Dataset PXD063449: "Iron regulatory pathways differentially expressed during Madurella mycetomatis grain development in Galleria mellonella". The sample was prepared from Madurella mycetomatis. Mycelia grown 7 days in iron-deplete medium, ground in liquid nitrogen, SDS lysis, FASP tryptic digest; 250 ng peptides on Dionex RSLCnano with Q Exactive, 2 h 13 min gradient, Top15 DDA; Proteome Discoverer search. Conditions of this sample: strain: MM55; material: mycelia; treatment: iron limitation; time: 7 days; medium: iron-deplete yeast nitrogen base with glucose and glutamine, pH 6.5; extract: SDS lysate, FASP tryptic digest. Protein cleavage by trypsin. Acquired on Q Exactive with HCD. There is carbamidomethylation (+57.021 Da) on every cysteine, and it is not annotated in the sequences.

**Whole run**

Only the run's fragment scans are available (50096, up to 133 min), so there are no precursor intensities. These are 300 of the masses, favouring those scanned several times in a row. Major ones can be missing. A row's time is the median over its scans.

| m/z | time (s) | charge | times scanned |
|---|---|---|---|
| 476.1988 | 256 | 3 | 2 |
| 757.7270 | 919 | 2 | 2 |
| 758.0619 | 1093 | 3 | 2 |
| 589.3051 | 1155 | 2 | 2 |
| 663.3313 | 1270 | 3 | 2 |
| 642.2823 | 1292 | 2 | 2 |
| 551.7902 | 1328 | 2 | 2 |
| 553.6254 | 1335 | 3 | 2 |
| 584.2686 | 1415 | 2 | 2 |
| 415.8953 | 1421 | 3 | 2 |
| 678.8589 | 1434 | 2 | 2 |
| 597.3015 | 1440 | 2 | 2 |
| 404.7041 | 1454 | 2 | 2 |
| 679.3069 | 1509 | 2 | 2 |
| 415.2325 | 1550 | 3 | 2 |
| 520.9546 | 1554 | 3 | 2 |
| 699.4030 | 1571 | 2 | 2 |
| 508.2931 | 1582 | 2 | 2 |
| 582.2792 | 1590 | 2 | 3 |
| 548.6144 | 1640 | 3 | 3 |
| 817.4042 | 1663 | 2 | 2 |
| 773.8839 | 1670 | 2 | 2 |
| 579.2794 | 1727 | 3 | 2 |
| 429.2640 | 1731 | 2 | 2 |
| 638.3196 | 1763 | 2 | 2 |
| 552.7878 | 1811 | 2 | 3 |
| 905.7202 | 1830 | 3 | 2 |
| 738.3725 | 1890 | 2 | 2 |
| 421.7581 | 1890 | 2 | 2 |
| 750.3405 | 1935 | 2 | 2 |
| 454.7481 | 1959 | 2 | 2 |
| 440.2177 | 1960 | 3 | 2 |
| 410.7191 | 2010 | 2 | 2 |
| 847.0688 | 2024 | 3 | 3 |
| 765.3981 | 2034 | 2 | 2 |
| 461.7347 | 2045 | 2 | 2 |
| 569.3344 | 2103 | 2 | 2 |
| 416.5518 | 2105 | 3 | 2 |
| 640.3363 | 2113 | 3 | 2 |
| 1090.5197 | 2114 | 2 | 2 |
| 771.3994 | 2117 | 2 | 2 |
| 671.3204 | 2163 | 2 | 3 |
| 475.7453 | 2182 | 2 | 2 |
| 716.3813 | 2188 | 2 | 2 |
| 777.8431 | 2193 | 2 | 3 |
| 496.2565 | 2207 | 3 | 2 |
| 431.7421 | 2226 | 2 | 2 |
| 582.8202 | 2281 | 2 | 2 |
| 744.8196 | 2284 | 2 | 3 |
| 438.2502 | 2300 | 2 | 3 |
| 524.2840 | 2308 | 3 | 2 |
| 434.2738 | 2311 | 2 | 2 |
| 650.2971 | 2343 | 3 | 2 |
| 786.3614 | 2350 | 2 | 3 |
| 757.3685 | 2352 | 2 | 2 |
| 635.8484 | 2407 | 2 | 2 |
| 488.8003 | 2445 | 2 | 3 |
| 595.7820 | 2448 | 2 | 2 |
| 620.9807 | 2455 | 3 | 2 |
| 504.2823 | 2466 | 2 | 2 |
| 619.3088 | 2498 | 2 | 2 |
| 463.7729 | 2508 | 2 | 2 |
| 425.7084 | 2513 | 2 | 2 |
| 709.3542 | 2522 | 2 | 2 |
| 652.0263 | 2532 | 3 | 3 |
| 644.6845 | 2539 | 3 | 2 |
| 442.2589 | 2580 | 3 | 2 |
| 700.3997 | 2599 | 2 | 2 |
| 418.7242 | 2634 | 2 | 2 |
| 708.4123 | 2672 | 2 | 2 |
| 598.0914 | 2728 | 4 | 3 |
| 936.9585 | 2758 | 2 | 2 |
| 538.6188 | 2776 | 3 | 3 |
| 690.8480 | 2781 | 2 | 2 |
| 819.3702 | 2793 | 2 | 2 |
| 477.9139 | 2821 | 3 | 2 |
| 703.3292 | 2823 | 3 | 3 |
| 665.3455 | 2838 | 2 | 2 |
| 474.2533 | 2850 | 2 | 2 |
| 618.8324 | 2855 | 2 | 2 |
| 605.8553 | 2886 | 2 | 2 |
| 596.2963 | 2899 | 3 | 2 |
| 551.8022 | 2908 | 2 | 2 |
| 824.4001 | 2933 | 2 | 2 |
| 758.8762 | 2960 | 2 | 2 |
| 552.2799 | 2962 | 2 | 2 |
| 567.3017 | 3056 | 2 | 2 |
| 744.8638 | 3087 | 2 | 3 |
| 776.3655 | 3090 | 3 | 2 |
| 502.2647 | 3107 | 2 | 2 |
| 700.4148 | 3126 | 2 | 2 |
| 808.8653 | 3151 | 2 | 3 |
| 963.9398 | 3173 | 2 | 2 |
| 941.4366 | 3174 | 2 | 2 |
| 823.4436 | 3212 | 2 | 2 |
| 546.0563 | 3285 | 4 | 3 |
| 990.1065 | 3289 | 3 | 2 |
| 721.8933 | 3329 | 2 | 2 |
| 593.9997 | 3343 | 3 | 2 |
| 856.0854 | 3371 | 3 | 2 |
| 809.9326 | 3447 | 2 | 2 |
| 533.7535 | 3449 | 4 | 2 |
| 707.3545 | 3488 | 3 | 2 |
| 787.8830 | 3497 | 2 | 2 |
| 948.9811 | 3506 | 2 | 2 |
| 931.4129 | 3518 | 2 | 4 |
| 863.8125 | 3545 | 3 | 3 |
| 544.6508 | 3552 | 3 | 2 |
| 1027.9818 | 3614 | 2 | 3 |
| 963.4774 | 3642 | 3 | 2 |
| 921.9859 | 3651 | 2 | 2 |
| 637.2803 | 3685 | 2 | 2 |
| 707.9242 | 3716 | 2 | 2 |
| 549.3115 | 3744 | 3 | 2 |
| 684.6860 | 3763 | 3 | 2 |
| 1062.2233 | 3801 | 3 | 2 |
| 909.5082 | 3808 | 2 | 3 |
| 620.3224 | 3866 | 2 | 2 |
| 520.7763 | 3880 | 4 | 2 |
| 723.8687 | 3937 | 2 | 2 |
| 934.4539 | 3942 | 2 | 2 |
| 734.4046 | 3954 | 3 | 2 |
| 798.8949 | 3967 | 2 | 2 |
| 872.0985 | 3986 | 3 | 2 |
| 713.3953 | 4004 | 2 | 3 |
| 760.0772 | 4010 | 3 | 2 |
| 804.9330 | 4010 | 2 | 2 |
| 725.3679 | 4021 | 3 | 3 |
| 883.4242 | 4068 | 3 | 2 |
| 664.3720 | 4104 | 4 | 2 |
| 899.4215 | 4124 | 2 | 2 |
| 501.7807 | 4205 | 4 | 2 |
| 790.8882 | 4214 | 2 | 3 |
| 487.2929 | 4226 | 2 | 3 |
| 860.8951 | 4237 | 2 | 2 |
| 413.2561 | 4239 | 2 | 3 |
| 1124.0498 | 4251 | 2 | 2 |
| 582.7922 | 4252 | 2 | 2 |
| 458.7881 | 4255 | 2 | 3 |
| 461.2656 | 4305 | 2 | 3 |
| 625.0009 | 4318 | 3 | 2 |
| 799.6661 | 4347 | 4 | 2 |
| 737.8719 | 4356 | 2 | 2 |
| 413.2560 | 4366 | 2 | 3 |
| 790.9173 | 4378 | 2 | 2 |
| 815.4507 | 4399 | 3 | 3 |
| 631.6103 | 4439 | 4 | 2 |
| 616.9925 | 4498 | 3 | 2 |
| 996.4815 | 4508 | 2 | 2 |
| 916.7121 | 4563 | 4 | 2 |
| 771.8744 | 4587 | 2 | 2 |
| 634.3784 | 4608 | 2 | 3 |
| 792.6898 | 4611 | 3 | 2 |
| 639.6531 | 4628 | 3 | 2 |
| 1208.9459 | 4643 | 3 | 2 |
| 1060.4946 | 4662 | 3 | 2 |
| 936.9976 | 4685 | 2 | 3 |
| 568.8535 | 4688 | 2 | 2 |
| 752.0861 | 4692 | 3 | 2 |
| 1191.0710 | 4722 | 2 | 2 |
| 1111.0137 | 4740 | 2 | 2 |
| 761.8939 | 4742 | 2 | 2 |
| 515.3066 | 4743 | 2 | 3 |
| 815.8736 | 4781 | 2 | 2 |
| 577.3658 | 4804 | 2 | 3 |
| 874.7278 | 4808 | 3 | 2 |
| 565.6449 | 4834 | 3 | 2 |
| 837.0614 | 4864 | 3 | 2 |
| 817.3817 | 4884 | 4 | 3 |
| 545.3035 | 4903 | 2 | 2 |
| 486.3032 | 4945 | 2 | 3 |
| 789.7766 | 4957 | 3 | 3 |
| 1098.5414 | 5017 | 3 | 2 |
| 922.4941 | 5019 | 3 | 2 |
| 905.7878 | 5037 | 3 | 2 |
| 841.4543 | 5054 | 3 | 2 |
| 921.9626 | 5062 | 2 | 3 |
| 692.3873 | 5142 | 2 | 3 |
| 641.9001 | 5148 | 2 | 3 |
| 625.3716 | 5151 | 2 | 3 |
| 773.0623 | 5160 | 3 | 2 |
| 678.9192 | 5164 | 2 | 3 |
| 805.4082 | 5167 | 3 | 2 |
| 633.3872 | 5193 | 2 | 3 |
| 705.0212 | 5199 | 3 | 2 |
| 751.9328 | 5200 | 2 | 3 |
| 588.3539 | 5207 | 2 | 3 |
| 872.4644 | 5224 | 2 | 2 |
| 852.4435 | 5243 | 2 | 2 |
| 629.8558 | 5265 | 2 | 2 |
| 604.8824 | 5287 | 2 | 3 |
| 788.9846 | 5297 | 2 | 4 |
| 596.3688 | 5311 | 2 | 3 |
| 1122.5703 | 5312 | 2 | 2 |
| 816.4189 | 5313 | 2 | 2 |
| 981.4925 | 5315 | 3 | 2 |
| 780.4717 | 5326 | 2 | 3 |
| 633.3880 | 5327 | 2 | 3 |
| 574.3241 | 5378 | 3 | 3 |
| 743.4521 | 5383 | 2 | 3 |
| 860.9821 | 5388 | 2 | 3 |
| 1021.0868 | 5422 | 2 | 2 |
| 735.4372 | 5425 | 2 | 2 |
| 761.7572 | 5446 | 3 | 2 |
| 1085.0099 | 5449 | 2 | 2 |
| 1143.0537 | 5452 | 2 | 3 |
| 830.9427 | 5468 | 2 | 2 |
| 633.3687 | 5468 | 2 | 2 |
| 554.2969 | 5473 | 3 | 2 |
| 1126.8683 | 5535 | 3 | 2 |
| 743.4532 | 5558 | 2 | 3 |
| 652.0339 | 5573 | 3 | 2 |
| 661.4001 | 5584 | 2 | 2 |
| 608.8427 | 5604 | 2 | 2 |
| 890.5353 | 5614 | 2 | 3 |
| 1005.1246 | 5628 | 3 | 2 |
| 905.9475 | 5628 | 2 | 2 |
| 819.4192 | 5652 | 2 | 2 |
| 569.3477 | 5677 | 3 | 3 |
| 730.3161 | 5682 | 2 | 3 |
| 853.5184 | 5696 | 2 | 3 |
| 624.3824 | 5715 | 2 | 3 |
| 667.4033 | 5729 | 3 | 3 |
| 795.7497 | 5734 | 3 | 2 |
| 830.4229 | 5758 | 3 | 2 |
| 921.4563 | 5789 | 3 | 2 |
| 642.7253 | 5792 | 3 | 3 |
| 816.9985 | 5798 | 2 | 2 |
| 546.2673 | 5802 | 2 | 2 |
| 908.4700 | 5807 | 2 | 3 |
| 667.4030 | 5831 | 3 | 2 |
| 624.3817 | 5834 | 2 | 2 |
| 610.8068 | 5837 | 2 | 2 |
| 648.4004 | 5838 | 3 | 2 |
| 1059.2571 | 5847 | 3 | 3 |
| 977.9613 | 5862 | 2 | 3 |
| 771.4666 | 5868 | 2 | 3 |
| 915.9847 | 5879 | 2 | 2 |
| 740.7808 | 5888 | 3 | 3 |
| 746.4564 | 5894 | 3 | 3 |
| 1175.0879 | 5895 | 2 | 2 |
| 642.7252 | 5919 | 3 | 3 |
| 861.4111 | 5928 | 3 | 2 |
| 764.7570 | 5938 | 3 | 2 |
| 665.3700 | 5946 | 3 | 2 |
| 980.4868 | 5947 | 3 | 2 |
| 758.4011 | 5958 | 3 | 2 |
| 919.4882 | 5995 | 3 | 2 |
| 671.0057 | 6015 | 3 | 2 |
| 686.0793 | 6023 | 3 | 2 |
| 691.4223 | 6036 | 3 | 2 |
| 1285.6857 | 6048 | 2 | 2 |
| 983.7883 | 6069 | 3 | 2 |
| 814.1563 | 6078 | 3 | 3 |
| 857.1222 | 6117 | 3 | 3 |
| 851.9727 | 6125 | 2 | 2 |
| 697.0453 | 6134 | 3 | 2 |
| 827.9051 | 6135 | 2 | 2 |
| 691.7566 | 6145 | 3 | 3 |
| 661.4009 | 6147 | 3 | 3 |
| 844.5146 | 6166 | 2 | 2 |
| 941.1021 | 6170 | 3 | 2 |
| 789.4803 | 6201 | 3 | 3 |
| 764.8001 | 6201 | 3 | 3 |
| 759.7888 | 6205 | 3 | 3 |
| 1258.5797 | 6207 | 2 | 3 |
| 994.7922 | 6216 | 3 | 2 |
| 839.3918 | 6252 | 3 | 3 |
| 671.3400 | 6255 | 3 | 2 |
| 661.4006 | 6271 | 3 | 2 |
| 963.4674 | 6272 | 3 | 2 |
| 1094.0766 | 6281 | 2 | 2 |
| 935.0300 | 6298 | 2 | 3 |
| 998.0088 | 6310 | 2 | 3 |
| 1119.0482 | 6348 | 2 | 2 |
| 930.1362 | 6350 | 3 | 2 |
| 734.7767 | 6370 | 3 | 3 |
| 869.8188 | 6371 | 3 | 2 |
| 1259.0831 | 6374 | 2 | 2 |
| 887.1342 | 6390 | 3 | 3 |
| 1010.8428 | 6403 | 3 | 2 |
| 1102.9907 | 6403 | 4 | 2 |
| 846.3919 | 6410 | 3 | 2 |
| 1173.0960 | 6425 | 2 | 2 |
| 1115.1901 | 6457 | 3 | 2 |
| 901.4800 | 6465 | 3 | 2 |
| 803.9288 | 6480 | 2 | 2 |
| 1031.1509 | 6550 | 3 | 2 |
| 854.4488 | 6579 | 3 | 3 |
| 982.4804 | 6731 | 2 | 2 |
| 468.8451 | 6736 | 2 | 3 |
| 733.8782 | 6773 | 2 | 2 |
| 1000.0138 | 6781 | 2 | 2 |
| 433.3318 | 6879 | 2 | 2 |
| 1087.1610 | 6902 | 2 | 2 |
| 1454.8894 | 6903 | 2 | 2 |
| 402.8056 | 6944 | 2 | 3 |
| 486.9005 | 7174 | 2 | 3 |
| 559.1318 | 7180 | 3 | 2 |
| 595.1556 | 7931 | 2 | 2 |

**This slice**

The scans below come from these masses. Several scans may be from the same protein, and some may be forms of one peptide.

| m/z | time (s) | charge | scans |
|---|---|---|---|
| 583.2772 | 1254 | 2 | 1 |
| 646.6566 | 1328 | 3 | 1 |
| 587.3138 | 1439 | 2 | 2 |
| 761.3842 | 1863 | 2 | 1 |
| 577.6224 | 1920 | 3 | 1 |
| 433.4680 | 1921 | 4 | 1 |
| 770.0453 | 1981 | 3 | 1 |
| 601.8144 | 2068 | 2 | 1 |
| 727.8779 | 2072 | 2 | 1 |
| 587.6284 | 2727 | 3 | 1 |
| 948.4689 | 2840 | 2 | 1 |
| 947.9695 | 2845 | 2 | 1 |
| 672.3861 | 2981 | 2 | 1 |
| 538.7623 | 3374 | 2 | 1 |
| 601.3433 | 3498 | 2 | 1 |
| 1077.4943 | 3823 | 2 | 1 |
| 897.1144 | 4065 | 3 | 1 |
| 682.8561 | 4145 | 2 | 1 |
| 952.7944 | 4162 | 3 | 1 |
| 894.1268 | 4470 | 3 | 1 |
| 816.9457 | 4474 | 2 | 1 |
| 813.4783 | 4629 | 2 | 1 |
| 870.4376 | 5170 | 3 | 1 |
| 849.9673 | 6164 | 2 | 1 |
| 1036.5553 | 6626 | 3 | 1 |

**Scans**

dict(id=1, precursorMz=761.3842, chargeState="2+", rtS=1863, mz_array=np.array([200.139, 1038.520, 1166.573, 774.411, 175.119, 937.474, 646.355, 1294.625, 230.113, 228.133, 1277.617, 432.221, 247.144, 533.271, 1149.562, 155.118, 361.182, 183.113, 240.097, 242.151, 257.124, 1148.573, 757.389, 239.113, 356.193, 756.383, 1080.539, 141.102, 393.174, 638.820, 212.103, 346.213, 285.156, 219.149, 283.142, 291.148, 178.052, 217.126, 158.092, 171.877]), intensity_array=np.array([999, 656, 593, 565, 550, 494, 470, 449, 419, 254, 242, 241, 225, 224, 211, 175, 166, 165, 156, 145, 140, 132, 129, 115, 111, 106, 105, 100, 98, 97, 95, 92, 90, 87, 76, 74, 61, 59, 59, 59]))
Likeliest peptide: NIQQTYQLTAADR
How sure: 99%
Labelled peaks: 158.092 [y1-NH3]; 175.119 [y1]; 200.139 [a2]; 212.103 [int QT-H2O]; 228.133 [b2]; 230.113 [int QT]; 242.151 [int IQ]; 257.124 [int QQ]; 356.193 [b3]; 361.182 [y3]; 393.174 [int QTY]; 432.221 [y4]; 533.271 [y5]; 638.820 [y11-H2O++]; 646.355 [y6]; 757.389 [y7-NH3]; 774.411 [y7]; 937.474 [y8]; 1038.520 [y9]; 1148.573 [y10-H2O]; 1149.562 [y10-NH3]; 1166.573 [y10]; 1277.617 [y11-NH3]; 1294.625 [y11]

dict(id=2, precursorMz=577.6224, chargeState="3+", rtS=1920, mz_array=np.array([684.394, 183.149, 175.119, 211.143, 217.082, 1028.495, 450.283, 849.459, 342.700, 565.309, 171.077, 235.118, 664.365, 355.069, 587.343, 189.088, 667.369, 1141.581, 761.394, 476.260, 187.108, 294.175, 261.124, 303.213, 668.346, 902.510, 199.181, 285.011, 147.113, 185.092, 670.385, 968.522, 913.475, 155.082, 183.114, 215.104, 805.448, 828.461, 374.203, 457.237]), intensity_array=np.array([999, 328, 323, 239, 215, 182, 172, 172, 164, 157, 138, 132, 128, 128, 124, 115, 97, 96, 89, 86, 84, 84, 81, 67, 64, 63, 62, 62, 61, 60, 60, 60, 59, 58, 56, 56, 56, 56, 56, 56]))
Likeliest peptide: TDYPLIDNDPHFKR
How sure: 99%
Labelled peaks: 175.119 [y1]; 183.149 [int PL-CO]; 189.088 [a2]; 211.143 [int PL]; 217.082 [b2]; 235.118 [int PH]; 261.124 [int YP]; 294.175 [y4++]; 303.213 [y2]; 342.700 [y5++]; 450.283 [y3]; 457.237 [y7++]; 587.343 [y4]; 667.369 [y5-NH3]; 684.394 [y5]; 913.475 [y7]; 1028.495 [y8]; 1141.581 [y9]

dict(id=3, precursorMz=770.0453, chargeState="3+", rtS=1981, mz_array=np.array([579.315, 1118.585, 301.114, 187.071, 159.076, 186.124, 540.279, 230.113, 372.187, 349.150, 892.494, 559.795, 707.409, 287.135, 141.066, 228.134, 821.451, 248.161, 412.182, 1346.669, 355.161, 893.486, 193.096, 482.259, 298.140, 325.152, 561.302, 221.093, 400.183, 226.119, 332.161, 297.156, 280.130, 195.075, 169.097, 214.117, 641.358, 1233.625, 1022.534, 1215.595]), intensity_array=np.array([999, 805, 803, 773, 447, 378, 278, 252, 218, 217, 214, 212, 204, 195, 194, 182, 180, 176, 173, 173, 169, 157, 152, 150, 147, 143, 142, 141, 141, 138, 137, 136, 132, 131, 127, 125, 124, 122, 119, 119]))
Likeliest peptide: GENVTQGYLNNPEANKPSFTK
How sure: 99%
Labelled peaks: 159.076 [a2]; 186.124 [int NV-CO]; 187.071 [b2]; 193.096 [int GY-CO]; 214.117 [int NV]; 221.093 [int GY]; 228.134 [int LN]; 230.113 [int TQ]; 248.161 [y2]; 280.130 [int PEA-H2O]; 287.135 [int TQG]; 298.140 [int PEA]; 301.114 [b3]; 332.161 [int PSF]; 349.150 [int QGY]; 372.187 [a4]; 400.183 [b4]; 412.182 [int NPEA]; 482.259 [y4]; 540.279 [int PEANK]; 559.795 [y10++]; 561.302 [y5-H2O]; 579.315 [y5]; 707.409 [y6]; 821.451 [y7]; 892.494 [y8]; 1118.585 [y10]; 1215.595 [y11-NH3]; 1346.669 [y12]

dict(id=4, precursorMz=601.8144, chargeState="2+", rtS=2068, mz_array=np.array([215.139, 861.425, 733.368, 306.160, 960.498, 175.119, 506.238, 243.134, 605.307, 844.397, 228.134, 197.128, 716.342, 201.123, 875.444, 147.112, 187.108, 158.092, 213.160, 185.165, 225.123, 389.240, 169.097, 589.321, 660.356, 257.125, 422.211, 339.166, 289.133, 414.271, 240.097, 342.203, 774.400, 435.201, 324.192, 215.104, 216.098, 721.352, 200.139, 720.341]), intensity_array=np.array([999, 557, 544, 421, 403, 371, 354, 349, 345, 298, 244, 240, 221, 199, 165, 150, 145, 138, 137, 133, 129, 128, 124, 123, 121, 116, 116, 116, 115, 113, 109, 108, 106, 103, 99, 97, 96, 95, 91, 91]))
Likeliest peptide: VDLTNAAEIEK
How sure: 90%
Labelled peaks: 147.112 [y1]; 187.108 [a2]; 215.104 [b2]; 389.240 [y3]; 589.321 [y5]; 660.356 [y6]; 774.400 [y7]; 875.444 [y8]

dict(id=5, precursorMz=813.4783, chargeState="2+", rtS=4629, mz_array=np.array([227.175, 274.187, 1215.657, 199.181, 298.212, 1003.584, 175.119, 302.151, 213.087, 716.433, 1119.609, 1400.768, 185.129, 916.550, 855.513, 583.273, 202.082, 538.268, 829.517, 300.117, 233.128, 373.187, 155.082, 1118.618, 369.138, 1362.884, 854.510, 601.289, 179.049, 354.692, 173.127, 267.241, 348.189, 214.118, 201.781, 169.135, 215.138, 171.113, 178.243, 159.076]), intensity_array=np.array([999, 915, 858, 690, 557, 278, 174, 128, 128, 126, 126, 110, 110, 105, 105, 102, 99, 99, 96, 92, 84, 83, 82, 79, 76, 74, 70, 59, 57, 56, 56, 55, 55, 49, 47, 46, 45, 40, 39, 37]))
Likeliest peptide: LIALPDSSITIIDVR
How sure: 99%
Labelled peaks: 175.119 [y1]; 185.129 [int IA]; 199.181 [a2]; 213.087 [int PD]; 215.138 [int IT]; 227.175 [b2]; 274.187 [y2]; 298.212 [b3]; 300.117 [int PDS]; 716.433 [y6]; 829.517 [y7]; 916.550 [y8]; 1003.584 [y9]; 1118.618 [y10]; 1215.657 [y11]

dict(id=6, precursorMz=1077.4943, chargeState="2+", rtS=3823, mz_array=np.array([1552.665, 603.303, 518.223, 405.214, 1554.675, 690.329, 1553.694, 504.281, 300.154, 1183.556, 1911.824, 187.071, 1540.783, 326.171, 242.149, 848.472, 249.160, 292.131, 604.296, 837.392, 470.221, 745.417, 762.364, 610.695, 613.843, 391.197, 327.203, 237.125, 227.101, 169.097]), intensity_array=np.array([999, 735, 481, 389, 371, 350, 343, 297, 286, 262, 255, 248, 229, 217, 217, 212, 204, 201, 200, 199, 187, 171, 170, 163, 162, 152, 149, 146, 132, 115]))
Likeliest peptide: GELSTIPWSEESFSPETEK as its M+1 isotope
How sure: 90%
Labelled peaks: 187.071 [b2]; 300.154 [b3]; 470.221 [b5-H2O]; 603.303 [y5]; 690.329 [y6]; 837.392 [y7]; 1552.665 [y13]

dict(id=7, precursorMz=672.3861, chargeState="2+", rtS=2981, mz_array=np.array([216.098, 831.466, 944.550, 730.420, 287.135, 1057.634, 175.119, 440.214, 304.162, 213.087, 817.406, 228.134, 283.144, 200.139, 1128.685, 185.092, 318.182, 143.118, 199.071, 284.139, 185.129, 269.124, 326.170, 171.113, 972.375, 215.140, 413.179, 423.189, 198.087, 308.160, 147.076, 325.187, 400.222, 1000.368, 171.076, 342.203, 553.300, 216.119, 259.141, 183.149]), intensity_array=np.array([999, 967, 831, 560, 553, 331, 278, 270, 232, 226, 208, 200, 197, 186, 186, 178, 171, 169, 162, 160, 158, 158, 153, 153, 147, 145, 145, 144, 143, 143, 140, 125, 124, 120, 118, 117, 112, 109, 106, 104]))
Likeliest peptide: NTALITGGTGLLGR
How sure: 90%
Labelled peaks: 143.118 [int GL-CO]; 171.113 [int GL]; 175.119 [y1]; 185.129 [int AL]; 198.087 [b2-H2O]; 199.071 [b2-NH3]; 215.140 [int IT]; 216.098 [b2]; 259.141 [a3]; 269.124 [b3-H2O]; 287.135 [b3]; 400.222 [b4]; 730.420 [y8]; 831.466 [y9]; 944.550 [y10]; 1057.634 [y11]; 1128.685 [y12]

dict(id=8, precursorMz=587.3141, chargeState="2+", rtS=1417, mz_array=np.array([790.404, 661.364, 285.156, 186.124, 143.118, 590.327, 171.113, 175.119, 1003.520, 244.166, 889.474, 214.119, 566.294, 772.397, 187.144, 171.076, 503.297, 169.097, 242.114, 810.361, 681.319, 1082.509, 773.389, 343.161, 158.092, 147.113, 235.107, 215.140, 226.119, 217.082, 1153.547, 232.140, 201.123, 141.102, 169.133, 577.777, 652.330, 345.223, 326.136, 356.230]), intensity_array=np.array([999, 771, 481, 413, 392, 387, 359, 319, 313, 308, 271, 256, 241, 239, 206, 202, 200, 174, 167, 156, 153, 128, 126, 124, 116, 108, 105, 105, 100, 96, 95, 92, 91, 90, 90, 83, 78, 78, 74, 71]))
Likeliest peptide: AVNVEASGTIGR
How sure: 99%
Labelled peaks: 143.118 [a2]; 158.092 [y1-NH3]; 171.113 [b2]; 175.119 [y1]; 186.124 [int VN-CO]; 187.144 [int TI-CO]; 214.119 [int VN]; 215.140 [int TI]; 232.140 [y2]; 285.156 [b3]; 343.161 [int NVE]; 345.223 [y3]; 503.297 [y5]; 566.294 [b6-H2O]; 590.327 [y6]; 661.364 [y7]; 772.397 [y8-H2O]; 790.404 [y8]; 889.474 [y9]; 1003.520 [y10]

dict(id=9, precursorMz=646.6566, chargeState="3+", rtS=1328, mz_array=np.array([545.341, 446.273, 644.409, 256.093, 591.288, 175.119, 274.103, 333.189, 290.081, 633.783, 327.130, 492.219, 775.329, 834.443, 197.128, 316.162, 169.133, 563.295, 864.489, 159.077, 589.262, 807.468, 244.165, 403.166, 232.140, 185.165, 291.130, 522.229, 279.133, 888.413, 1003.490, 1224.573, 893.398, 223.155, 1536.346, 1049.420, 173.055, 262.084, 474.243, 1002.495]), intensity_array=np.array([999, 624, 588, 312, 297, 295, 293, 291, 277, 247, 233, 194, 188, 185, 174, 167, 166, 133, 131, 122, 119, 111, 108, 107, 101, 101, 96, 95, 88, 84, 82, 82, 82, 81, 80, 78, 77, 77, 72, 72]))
Likeliest peptide: TGDQGKKDEDGYVVITGR
How sure: 99%
Labelled peaks: 159.077 [b2]; 173.055 [int GD]; 175.119 [y1]; 232.140 [y2]; 256.093 [b3-H2O]; 274.103 [b3]; 316.162 [y3-NH3]; 333.189 [y3]; 446.273 [y4]; 545.341 [y5]; 644.409 [y6]; 807.468 [y7]; 864.489 [y8]

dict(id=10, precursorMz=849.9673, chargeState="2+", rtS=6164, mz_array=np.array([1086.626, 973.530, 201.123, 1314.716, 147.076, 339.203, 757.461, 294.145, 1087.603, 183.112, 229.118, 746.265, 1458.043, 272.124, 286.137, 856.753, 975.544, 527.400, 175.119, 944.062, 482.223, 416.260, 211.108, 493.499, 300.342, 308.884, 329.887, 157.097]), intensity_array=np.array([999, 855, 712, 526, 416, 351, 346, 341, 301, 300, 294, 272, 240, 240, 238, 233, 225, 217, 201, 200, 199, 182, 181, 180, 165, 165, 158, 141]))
Likeliest peptide: EVGVDIISEIVEQIR
How sure: 99%
Labelled peaks: 157.097 [int VG]; 175.119 [y1]; 201.123 [a2]; 211.108 [b2-H2O]; 229.118 [b2]; 272.124 [int GVD]; 286.137 [b3]; 416.260 [y3]; 482.223 [b5-H2O]; 757.461 [y6]; 973.530 [y8]; 1086.626 [y9]; 1314.716 [y11]

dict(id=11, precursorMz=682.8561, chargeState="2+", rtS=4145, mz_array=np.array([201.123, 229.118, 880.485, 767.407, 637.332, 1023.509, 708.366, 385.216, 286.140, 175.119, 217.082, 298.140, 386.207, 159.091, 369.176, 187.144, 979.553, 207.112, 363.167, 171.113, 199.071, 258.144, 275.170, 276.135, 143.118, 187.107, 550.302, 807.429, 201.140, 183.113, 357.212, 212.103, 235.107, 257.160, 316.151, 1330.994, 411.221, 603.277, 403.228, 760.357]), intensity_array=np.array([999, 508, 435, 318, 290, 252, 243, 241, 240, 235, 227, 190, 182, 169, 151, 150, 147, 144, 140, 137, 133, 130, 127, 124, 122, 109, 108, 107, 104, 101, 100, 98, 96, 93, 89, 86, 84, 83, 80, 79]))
Likeliest peptide: DLISEVASFQQK
How sure: 99%
Labelled peaks: 143.118 [int VA-CO]; 171.113 [int VA]; 199.071 [int SE-H2O]; 201.123 [a2]; 207.112 [int SF-CO]; 217.082 [int SE]; 229.118 [b2]; 235.107 [int SF]; 257.160 [y2-H2O]; 258.144 [y2-NH3]; 275.170 [y2]; 276.135 [int FQ]; 298.140 [int SEV-H2O]; 316.151 [int SEV]; 363.167 [int SFQ]; 385.216 [y3-H2O]; 386.207 [y3-NH3]; 403.228 [y3]; 411.221 [b4-H2O]; 550.302 [y4]; 637.332 [y5]; 708.366 [y6]; 807.429 [y7]; 1023.509 [y9]

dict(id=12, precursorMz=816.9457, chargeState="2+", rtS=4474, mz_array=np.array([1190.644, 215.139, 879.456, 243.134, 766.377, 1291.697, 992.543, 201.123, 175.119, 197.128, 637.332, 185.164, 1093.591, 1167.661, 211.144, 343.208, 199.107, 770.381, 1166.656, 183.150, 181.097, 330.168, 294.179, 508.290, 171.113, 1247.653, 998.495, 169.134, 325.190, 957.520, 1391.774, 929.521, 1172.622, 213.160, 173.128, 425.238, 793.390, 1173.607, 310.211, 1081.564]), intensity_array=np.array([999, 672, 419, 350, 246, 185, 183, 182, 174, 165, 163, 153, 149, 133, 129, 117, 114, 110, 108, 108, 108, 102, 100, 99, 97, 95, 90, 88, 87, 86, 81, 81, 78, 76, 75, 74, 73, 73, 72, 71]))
Likeliest peptide: EIVTPTIIEEVSFR
How sure: 99%
Labelled peaks: 171.113 [int TP-CO]; 173.128 [int VT-CO]; 175.119 [y1]; 181.097 [int TP-H2O]; 185.164 [int IV-CO]; 199.107 [int TP]; 201.123 [int VT]; 213.160 [int IV]; 215.139 [a2]; 243.134 [b2]; 425.238 [b4-H2O]; 508.290 [y4]; 637.332 [y5]; 766.377 [y6]; 879.456 [y7]; 992.543 [y8]; 1093.591 [y9]; 1172.622 [y10-H2O]; 1173.607 [y10-NH3]; 1190.644 [y10]; 1291.697 [y11]

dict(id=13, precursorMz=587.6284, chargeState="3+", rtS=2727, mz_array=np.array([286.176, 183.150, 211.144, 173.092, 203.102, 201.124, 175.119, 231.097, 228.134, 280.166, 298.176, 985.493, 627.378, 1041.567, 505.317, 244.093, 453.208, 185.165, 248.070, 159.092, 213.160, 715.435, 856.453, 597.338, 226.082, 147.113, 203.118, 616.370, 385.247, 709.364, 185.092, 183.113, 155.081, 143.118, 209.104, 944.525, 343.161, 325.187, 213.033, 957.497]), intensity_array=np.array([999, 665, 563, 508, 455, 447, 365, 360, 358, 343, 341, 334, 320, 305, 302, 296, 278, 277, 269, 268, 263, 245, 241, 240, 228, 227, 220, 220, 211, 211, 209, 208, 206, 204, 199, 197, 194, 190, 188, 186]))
Likeliest peptide: SCSSPLSPTVFHALEK as its M+1 isotope
How sure: 65%
Labelled peaks: 147.113 [y1]; 248.070 [b2]; 597.338 [y5]; 944.525 [y8]; 1041.567 [y9]

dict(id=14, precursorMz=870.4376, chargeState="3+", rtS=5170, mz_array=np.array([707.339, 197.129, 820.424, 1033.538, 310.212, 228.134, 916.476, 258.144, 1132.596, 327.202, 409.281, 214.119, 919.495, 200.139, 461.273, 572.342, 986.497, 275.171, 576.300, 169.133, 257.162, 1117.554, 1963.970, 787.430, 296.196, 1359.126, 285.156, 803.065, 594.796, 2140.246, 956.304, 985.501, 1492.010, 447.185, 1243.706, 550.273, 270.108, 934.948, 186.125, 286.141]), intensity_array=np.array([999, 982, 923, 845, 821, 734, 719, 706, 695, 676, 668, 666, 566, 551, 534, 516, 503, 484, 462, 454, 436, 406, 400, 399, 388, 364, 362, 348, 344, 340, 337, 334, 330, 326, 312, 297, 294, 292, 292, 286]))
Likeliest peptide: VPVLYGSAESNAESAVNVLMDSVQK as its M+2 isotope
How sure: 95%
Labelled peaks: 169.133 [a2]; 186.125 [int VN-CO]; 197.129 [b2]; 200.139 [int VQ-CO]; 214.119 [int VN]; 228.134 [int VQ]; 257.162 [y2-H2O]; 258.144 [y2-NH3]; 275.171 [y2]; 285.156 [int AVN]; 296.196 [b3]; 310.212 [int PVL]; 327.202 [int NVL]; 409.281 [b4]; 461.273 [y4]; 572.342 [b5]; 576.300 [y5]; 707.339 [y6]; 787.430 [b8]; 820.424 [y7]; 916.476 [b9]; 919.495 [y8]; 985.501 [b10-H2O]; 986.497 [b10-H2O isotope]; 1033.538 [y9]; 1117.554 [b11]; 1132.596 [y10]

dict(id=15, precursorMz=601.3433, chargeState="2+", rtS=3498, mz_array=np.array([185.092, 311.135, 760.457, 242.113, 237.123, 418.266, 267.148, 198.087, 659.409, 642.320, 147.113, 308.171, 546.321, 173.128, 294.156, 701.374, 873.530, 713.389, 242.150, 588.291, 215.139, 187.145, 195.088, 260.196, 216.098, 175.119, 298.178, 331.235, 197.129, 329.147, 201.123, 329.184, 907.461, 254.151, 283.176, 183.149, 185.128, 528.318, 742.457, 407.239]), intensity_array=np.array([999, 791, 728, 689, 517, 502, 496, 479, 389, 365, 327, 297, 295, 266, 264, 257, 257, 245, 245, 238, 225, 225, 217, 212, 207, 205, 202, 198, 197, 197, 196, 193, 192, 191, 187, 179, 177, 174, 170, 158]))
Likeliest peptide: [Acetyl]-AAGSLTLQSAIK
How sure: 99%
Labelled peaks: 147.113 [y1]; 173.128 [int SL-CO]; 185.092 [b2]; 185.128 [int AI]; 187.145 [int LT-CO]; 197.129 [int LT-H2O]; 198.087 [int QS-H2O]; 201.123 [int SL]; 215.139 [int LT]; 216.098 [int QS]; 242.113 [b3]; 242.150 [int LQ]; 260.196 [y2]; 311.135 [b4-H2O]; 329.147 [b4]; 329.184 [int LQS]; 331.235 [y3]; 418.266 [y4]; 528.318 [y5-H2O]; 546.321 [y5]; 659.409 [y6]; 760.457 [y7]

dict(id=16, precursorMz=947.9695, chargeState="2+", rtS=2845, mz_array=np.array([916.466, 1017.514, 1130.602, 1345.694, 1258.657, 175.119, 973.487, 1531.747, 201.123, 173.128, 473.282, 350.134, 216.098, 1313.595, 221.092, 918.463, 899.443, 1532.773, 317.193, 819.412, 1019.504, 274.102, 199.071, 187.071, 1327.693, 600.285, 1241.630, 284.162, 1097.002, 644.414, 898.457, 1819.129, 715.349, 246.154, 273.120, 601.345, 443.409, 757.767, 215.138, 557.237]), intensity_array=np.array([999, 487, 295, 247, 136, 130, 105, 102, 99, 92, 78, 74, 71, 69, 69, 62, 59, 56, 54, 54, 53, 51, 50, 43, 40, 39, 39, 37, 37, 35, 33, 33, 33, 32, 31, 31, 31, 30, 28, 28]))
Likeliest peptide: SLYGESQLTPSMQGVAAR
How sure: 99%
Labelled peaks: 173.128 [a2]; 175.119 [y1]; 187.071 [int GE]; 201.123 [b2]; 215.138 [int LT]; 216.098 [int SQ]; 221.092 [int YG]; 246.154 [y2]; 274.102 [int GES]; 317.193 [y3]; 350.134 [int YGE]; 473.282 [y5]; 600.285 [int PSMQGV]; 601.345 [y6]; 715.349 [y7-NH3]; 819.412 [y8]; 898.457 [y9-H2O]; 899.443 [y9-NH3]; 916.466 [y9]; 1017.514 [y10]; 1130.602 [y11]; 1241.630 [y12-NH3]; 1258.657 [y12]; 1327.693 [y13-H2O]; 1345.694 [y13]; 1531.747 [y15]

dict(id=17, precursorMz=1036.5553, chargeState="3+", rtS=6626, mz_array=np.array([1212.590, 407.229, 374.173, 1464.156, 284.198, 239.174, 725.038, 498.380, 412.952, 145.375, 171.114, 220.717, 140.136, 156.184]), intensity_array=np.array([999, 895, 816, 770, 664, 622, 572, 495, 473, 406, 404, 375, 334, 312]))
Likeliest peptide: VALMEIALQELALISATKPITTDYDPYK
How sure: 60%
Labelled peaks: 171.114 [b2]; 284.198 [b3]; 374.173 [int LME]; 407.229 [y3]; 1212.590 [y10]

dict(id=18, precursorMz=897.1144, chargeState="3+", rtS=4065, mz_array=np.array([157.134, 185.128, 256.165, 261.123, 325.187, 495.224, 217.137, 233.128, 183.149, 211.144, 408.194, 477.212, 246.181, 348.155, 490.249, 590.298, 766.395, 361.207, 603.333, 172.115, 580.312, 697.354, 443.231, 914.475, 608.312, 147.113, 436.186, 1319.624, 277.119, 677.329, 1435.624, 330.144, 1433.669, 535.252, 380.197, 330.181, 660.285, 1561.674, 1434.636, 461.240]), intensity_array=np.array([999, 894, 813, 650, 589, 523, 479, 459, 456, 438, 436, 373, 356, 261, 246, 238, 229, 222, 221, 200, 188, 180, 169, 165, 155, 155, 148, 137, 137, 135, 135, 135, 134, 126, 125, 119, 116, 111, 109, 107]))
Likeliest peptide: AIAAPLNPSYKQDEFEFYIEDVK as its M+2 isotope
How sure: 90%
Labelled peaks: 147.113 [y1]; 157.134 [a2]; 185.128 [b2]; 246.181 [y2]; 256.165 [b3]; 325.187 [int PLN]; 330.144 [int PSY-H2O]; 348.155 [int PSY]; 361.207 [y3]; 490.249 [y4]; 535.252 [int YKQD]; 603.333 [y5]; 766.395 [y6]

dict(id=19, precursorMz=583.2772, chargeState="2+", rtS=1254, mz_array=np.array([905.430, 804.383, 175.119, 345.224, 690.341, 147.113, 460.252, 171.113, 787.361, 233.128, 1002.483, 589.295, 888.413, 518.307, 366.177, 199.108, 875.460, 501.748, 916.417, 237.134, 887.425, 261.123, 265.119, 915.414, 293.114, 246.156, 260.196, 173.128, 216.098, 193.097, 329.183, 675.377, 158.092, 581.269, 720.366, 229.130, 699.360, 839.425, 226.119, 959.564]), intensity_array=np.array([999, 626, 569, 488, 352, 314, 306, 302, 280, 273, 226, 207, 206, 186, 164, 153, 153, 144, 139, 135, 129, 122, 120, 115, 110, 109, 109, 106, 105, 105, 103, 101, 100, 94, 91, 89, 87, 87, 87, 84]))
Likeliest peptide: YPTNTEDVAR
How sure: 99%
Labelled peaks: 158.092 [y1-NH3]; 171.113 [int VA]; 175.119 [y1]; 199.108 [int PT]; 216.098 [int TN]; 229.130 [y2-NH3]; 233.128 [a2]; 246.156 [y2]; 261.123 [b2]; 345.224 [y3]; 460.252 [y4]; 501.748 [y9++]; 589.295 [y5]; 690.341 [y6]; 787.361 [y7-NH3]; 804.383 [y7]; 887.425 [y8-H2O]; 888.413 [y8-NH3]; 905.430 [y8]; 1002.483 [y9]

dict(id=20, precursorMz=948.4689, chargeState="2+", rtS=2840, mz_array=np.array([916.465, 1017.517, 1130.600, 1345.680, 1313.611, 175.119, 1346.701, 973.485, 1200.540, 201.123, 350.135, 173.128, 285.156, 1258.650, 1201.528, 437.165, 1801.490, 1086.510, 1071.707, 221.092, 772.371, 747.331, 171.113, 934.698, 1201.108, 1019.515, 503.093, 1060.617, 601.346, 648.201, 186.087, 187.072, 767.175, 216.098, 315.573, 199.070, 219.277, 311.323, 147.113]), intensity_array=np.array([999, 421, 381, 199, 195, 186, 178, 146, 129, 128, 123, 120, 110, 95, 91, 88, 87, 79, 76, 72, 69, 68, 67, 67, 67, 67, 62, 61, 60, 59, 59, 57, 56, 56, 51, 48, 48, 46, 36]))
Likeliest peptide: SLYGESQLTPSMQGVAAR as its M+1 isotope
How sure: 90%
Labelled peaks: 171.113 [int VA]; 173.128 [a2]; 175.119 [y1]; 186.087 [int QG]; 187.072 [int GE]; 201.123 [b2]; 216.098 [int SQ]; 221.092 [int YG]; 285.156 [int QGV]; 350.135 [int YGE]; 437.165 [int YGES]; 601.346 [y6]; 747.331 [b7-H2O]; 916.465 [y9]; 1017.517 [y10]; 1130.600 [y11]; 1258.650 [y12]; 1345.680 [y13]

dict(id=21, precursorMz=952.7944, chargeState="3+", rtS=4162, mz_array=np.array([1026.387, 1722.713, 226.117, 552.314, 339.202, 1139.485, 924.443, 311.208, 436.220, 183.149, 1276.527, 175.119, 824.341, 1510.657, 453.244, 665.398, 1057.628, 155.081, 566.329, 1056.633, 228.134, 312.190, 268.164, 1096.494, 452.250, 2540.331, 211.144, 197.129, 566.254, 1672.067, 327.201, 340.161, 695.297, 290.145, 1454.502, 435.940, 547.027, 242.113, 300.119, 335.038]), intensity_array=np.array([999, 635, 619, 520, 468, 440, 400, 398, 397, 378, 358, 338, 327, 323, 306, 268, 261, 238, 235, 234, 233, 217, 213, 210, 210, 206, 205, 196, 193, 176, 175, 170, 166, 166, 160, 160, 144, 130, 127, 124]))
Likeliest peptide: IPGAINVPITSAPDSFHISDEEFEDR
How sure: 99%
Labelled peaks: 155.081 [int PG]; 175.119 [y1]; 183.149 [a2]; 197.129 [int VP]; 211.144 [b2]; 226.117 [int PGA]; 228.134 [int IN]; 268.164 [b3]; 290.145 [y2]; 300.119 [int PDS]; 311.208 [a4]; 312.190 [int PIT]; 327.201 [int INV]; 339.202 [b4]; 453.244 [int PGAIN]; 552.314 [int PGAINV]; 566.254 [y4]; 566.329 [b6]; 665.398 [b7]; 695.297 [y5]; 824.341 [y6]; 1026.387 [y8]; 1096.494 [y19++]; 1139.485 [y9]; 1276.527 [y10]; 1510.657 [y12]; 1722.713 [y14]

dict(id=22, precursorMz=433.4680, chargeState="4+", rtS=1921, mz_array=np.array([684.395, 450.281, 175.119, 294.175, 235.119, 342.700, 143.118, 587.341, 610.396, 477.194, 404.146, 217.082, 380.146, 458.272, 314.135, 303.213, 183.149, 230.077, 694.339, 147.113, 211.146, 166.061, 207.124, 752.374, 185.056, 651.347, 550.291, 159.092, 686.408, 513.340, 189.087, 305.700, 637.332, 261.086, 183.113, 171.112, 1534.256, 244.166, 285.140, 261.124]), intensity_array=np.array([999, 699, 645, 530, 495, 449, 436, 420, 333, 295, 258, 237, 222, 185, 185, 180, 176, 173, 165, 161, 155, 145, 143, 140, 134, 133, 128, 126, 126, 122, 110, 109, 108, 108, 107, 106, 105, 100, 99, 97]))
Same neutral mass as scan 2, at another charge and at about the same time. Shared peaks include scan 2's b2, y1, y2, y3, y4, y4++, y5 and y5++.
Likeliest peptide: TDYPLIDNDPHFKR
How sure: 99%
Labelled peaks: 175.119 [y1]; 183.149 [int PL-CO]; 189.087 [a2]; 207.124 [int PH-CO]; 211.146 [int PL]; 217.082 [b2]; 230.077 [int DN]; 235.119 [int PH]; 261.124 [int YP]; 294.175 [y4++]; 303.213 [y2]; 342.700 [y5++]; 380.146 [b3]; 450.281 [y3]; 477.194 [b4]; 587.341 [y4]; 684.395 [y5]

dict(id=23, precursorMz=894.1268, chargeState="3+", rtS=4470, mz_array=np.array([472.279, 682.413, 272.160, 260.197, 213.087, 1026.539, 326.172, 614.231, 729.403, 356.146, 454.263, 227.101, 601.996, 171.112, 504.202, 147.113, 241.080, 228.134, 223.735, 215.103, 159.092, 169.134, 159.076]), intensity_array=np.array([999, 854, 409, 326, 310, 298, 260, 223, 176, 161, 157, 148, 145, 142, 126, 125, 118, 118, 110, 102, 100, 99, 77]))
Likeliest peptide: TGLISPSTPEEEEAVITQDPLPDIK as its M+1 isotope
How sure: 90%
Labelled peaks: 147.113 [y1]; 159.076 [b2]; 171.112 [int GL]; 213.087 [int DP]; 227.101 [int PE]; 260.197 [y2]; 272.160 [b3]; 326.172 [int DPL]; 356.146 [int PEE]; 454.263 [b5-H2O]; 472.279 [b5]; 614.231 [int PEEEE]; 682.413 [y6]; 1026.539 [y9]

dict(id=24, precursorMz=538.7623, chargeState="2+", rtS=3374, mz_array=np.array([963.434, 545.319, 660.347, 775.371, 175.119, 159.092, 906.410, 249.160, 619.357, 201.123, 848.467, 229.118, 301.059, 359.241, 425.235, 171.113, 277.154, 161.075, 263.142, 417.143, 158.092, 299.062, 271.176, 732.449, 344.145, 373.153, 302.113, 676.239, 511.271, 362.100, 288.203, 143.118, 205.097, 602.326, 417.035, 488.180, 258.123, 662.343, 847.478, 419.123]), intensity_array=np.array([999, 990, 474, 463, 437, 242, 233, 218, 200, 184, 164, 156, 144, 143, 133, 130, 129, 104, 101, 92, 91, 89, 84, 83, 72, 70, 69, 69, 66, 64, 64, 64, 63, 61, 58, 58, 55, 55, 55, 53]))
Likeliest peptide: IGMDDWALR
How sure: 99%
Labelled peaks: 143.118 [a2]; 158.092 [y1-NH3]; 159.092 [immonium W]; 171.113 [b2]; 175.119 [y1]; 258.123 [int WA]; 271.176 [y2-NH3]; 288.203 [y2]; 302.113 [int DW]; 359.241 [y3]; 362.100 [int MDD]; 373.153 [int DWA]; 417.143 [int DDW]; 419.123 [int GMDD]; 488.180 [int DDWA]; 545.319 [y4]; 660.347 [y5]; 775.371 [y6]; 906.410 [y7]; 963.434 [y8]

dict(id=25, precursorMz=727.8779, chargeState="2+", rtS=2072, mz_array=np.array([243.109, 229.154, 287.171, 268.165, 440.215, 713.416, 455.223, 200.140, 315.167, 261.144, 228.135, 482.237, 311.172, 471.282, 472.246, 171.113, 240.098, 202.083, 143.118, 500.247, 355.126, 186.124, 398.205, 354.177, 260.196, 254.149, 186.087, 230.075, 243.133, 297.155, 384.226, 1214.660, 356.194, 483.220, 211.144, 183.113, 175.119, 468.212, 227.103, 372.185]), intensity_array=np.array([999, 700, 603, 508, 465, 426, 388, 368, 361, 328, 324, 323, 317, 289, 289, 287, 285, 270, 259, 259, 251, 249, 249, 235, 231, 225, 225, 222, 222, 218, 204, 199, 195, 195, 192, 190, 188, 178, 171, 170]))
Likeliest peptide: GANLEEQGKGPLLE
How sure: 80%
Labelled peaks: 243.109 [b3]; 243.133 [y2-H2O]; 261.144 [y2]; 268.165 [int GPL]; 356.194 [b4]; 455.223 [b9-H2O++]; 468.212 [b5-NH3]; 471.282 [y4]; 713.416 [y7]

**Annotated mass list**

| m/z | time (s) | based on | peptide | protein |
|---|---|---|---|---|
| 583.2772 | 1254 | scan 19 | YPTNTEDVAR | Methionine adenosyltransferase 2 subunit beta (A0A175W5K4) |
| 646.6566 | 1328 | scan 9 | TGDQGKKDEDGYVVITGR | Peroxisomal-coenzyme A synthetase (A0A175WEN7) |
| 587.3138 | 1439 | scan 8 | AVNVEASGTIGR | Methionine adenosyltransferase 2 subunit beta (A0A175W5K4) |
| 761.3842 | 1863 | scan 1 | NIQQTYQLTAADR | Peroxisomal-coenzyme A synthetase (A0A175WEN7) |
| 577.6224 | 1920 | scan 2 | TDYPLIDNDPHFKR | NADH-ubiquinone oxidoreductase 20.9 kDa subunit (A0A175VNP7) |
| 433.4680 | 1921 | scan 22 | TDYPLIDNDPHFKR | NADH-ubiquinone oxidoreductase 20.9 kDa subunit (A0A175VNP7) |
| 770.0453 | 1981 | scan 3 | GENVTQGYLNNPEANKPSFTK | Peroxisomal-coenzyme A synthetase (A0A175WEN7) |
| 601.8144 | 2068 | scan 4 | VDLTNAAEIEK | Methionine adenosyltransferase 2 subunit beta (A0A175W5K4) |
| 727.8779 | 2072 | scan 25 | GANLEEQGKGPLLE (uncertain) | Phosphatidylinositol transfer protein SFH5 (A0A175W2H2), if the peptide is right |
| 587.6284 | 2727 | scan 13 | SCSSPLSPTVFHALEK as its M+1 isotope (uncertain) | Peroxisomal-coenzyme A synthetase (A0A175WEN7), if the peptide is right |
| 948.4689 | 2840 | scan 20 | SLYGESQLTPSMQGVAAR as its M+1 isotope | NADH-ubiquinone oxidoreductase 20.9 kDa subunit (A0A175VNP7) |
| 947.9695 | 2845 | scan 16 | SLYGESQLTPSMQGVAAR | NADH-ubiquinone oxidoreductase 20.9 kDa subunit (A0A175VNP7) |
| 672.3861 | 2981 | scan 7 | NTALITGGTGLLGR | Methionine adenosyltransferase 2 subunit beta (A0A175W5K4) |
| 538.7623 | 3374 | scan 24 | IGMDDWALR | Methionine adenosyltransferase 2 subunit beta (A0A175W5K4) |
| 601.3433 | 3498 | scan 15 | [Acetyl]-AAGSLTLQSAIK | Peroxisomal-coenzyme A synthetase (A0A175WEN7) |
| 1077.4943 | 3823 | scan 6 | GELSTIPWSEESFSPETEK as its M+1 isotope | Methylenetetrahydrofolate reductase 2 (A0A175VQ92) |
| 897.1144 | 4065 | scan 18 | AIAAPLNPSYKQDEFEFYIEDVK as its M+2 isotope | Peroxisomal-coenzyme A synthetase (A0A175WEN7) |
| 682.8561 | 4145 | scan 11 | DLISEVASFQQK | Peroxisomal-coenzyme A synthetase (A0A175WEN7) |
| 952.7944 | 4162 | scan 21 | IPGAINVPITSAPDSFHISDEEFEDR | Sulfurtransferase (A0A175WF93) |
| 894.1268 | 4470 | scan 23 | TGLISPSTPEEEEAVITQDPLPDIK as its M+1 isotope | Methylenetetrahydrofolate reductase 2 (A0A175VQ92) |
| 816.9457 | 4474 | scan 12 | EIVTPTIIEEVSFR | Methylenetetrahydrofolate reductase 2 (A0A175VQ92) |
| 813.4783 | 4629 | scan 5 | LIALPDSSITIIDVR | Sulfurtransferase (A0A175WF93) |
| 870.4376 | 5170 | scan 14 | VPVLYGSAESNAESAVNVLMDSVQK as its M+2 isotope | Methionine adenosyltransferase 2 subunit beta (A0A175W5K4) |
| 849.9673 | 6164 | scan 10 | EVGVDIISEIVEQIR | Methylenetetrahydrofolate reductase 2 (A0A175VQ92) |
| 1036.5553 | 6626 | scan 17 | VALMEIALQELALISATKPITTDYDPYK (uncertain) | Phosphatidylinositol transfer protein SFH5 (A0A175W2H2), if the peptide is right |

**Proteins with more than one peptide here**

- Scans 1, 3, 9, 11, 15 and 18: 6 peptides of Peroxisomal-coenzyme A synthetase (MMYC01_201116, A0A175WEN7). These scans cover residues 2-13, 36-47, 81-103, 198-210, 366-386 and 392-409 of its 519 residues. Scan 13 may belong here too.
- Scans 2, 16, 20 and 22: 2 peptides of NADH-ubiquinone oxidoreductase 20.9 kDa subunit (MMYC01_210300, A0A175VNP7). These scans cover residues 18-31 and 124-141 of its 189 residues.
- Scans 4, 7, 8, 14, 19 and 24: 6 peptides of Methionine adenosyltransferase 2 subunit beta (MMYC01_203642, A0A175W5K4). These scans cover residues 4-17, 46-56, 87-98, 166-190 and 198-216 of its 317 residues.
- Scans 5 and 21: 2 peptides of Sulfurtransferase (MMYC01_200967, A0A175WF93). These scans cover residues 104-118 and 129-154 of its 210 residues.
- Scans 6, 10, 12 and 23: 4 peptides of Methylenetetrahydrofolate reductase 2 (MMYC01_205129, A0A175VQ92). These scans cover residues 287-301, 331-355, 490-508 and 627-640 of its 696 residues.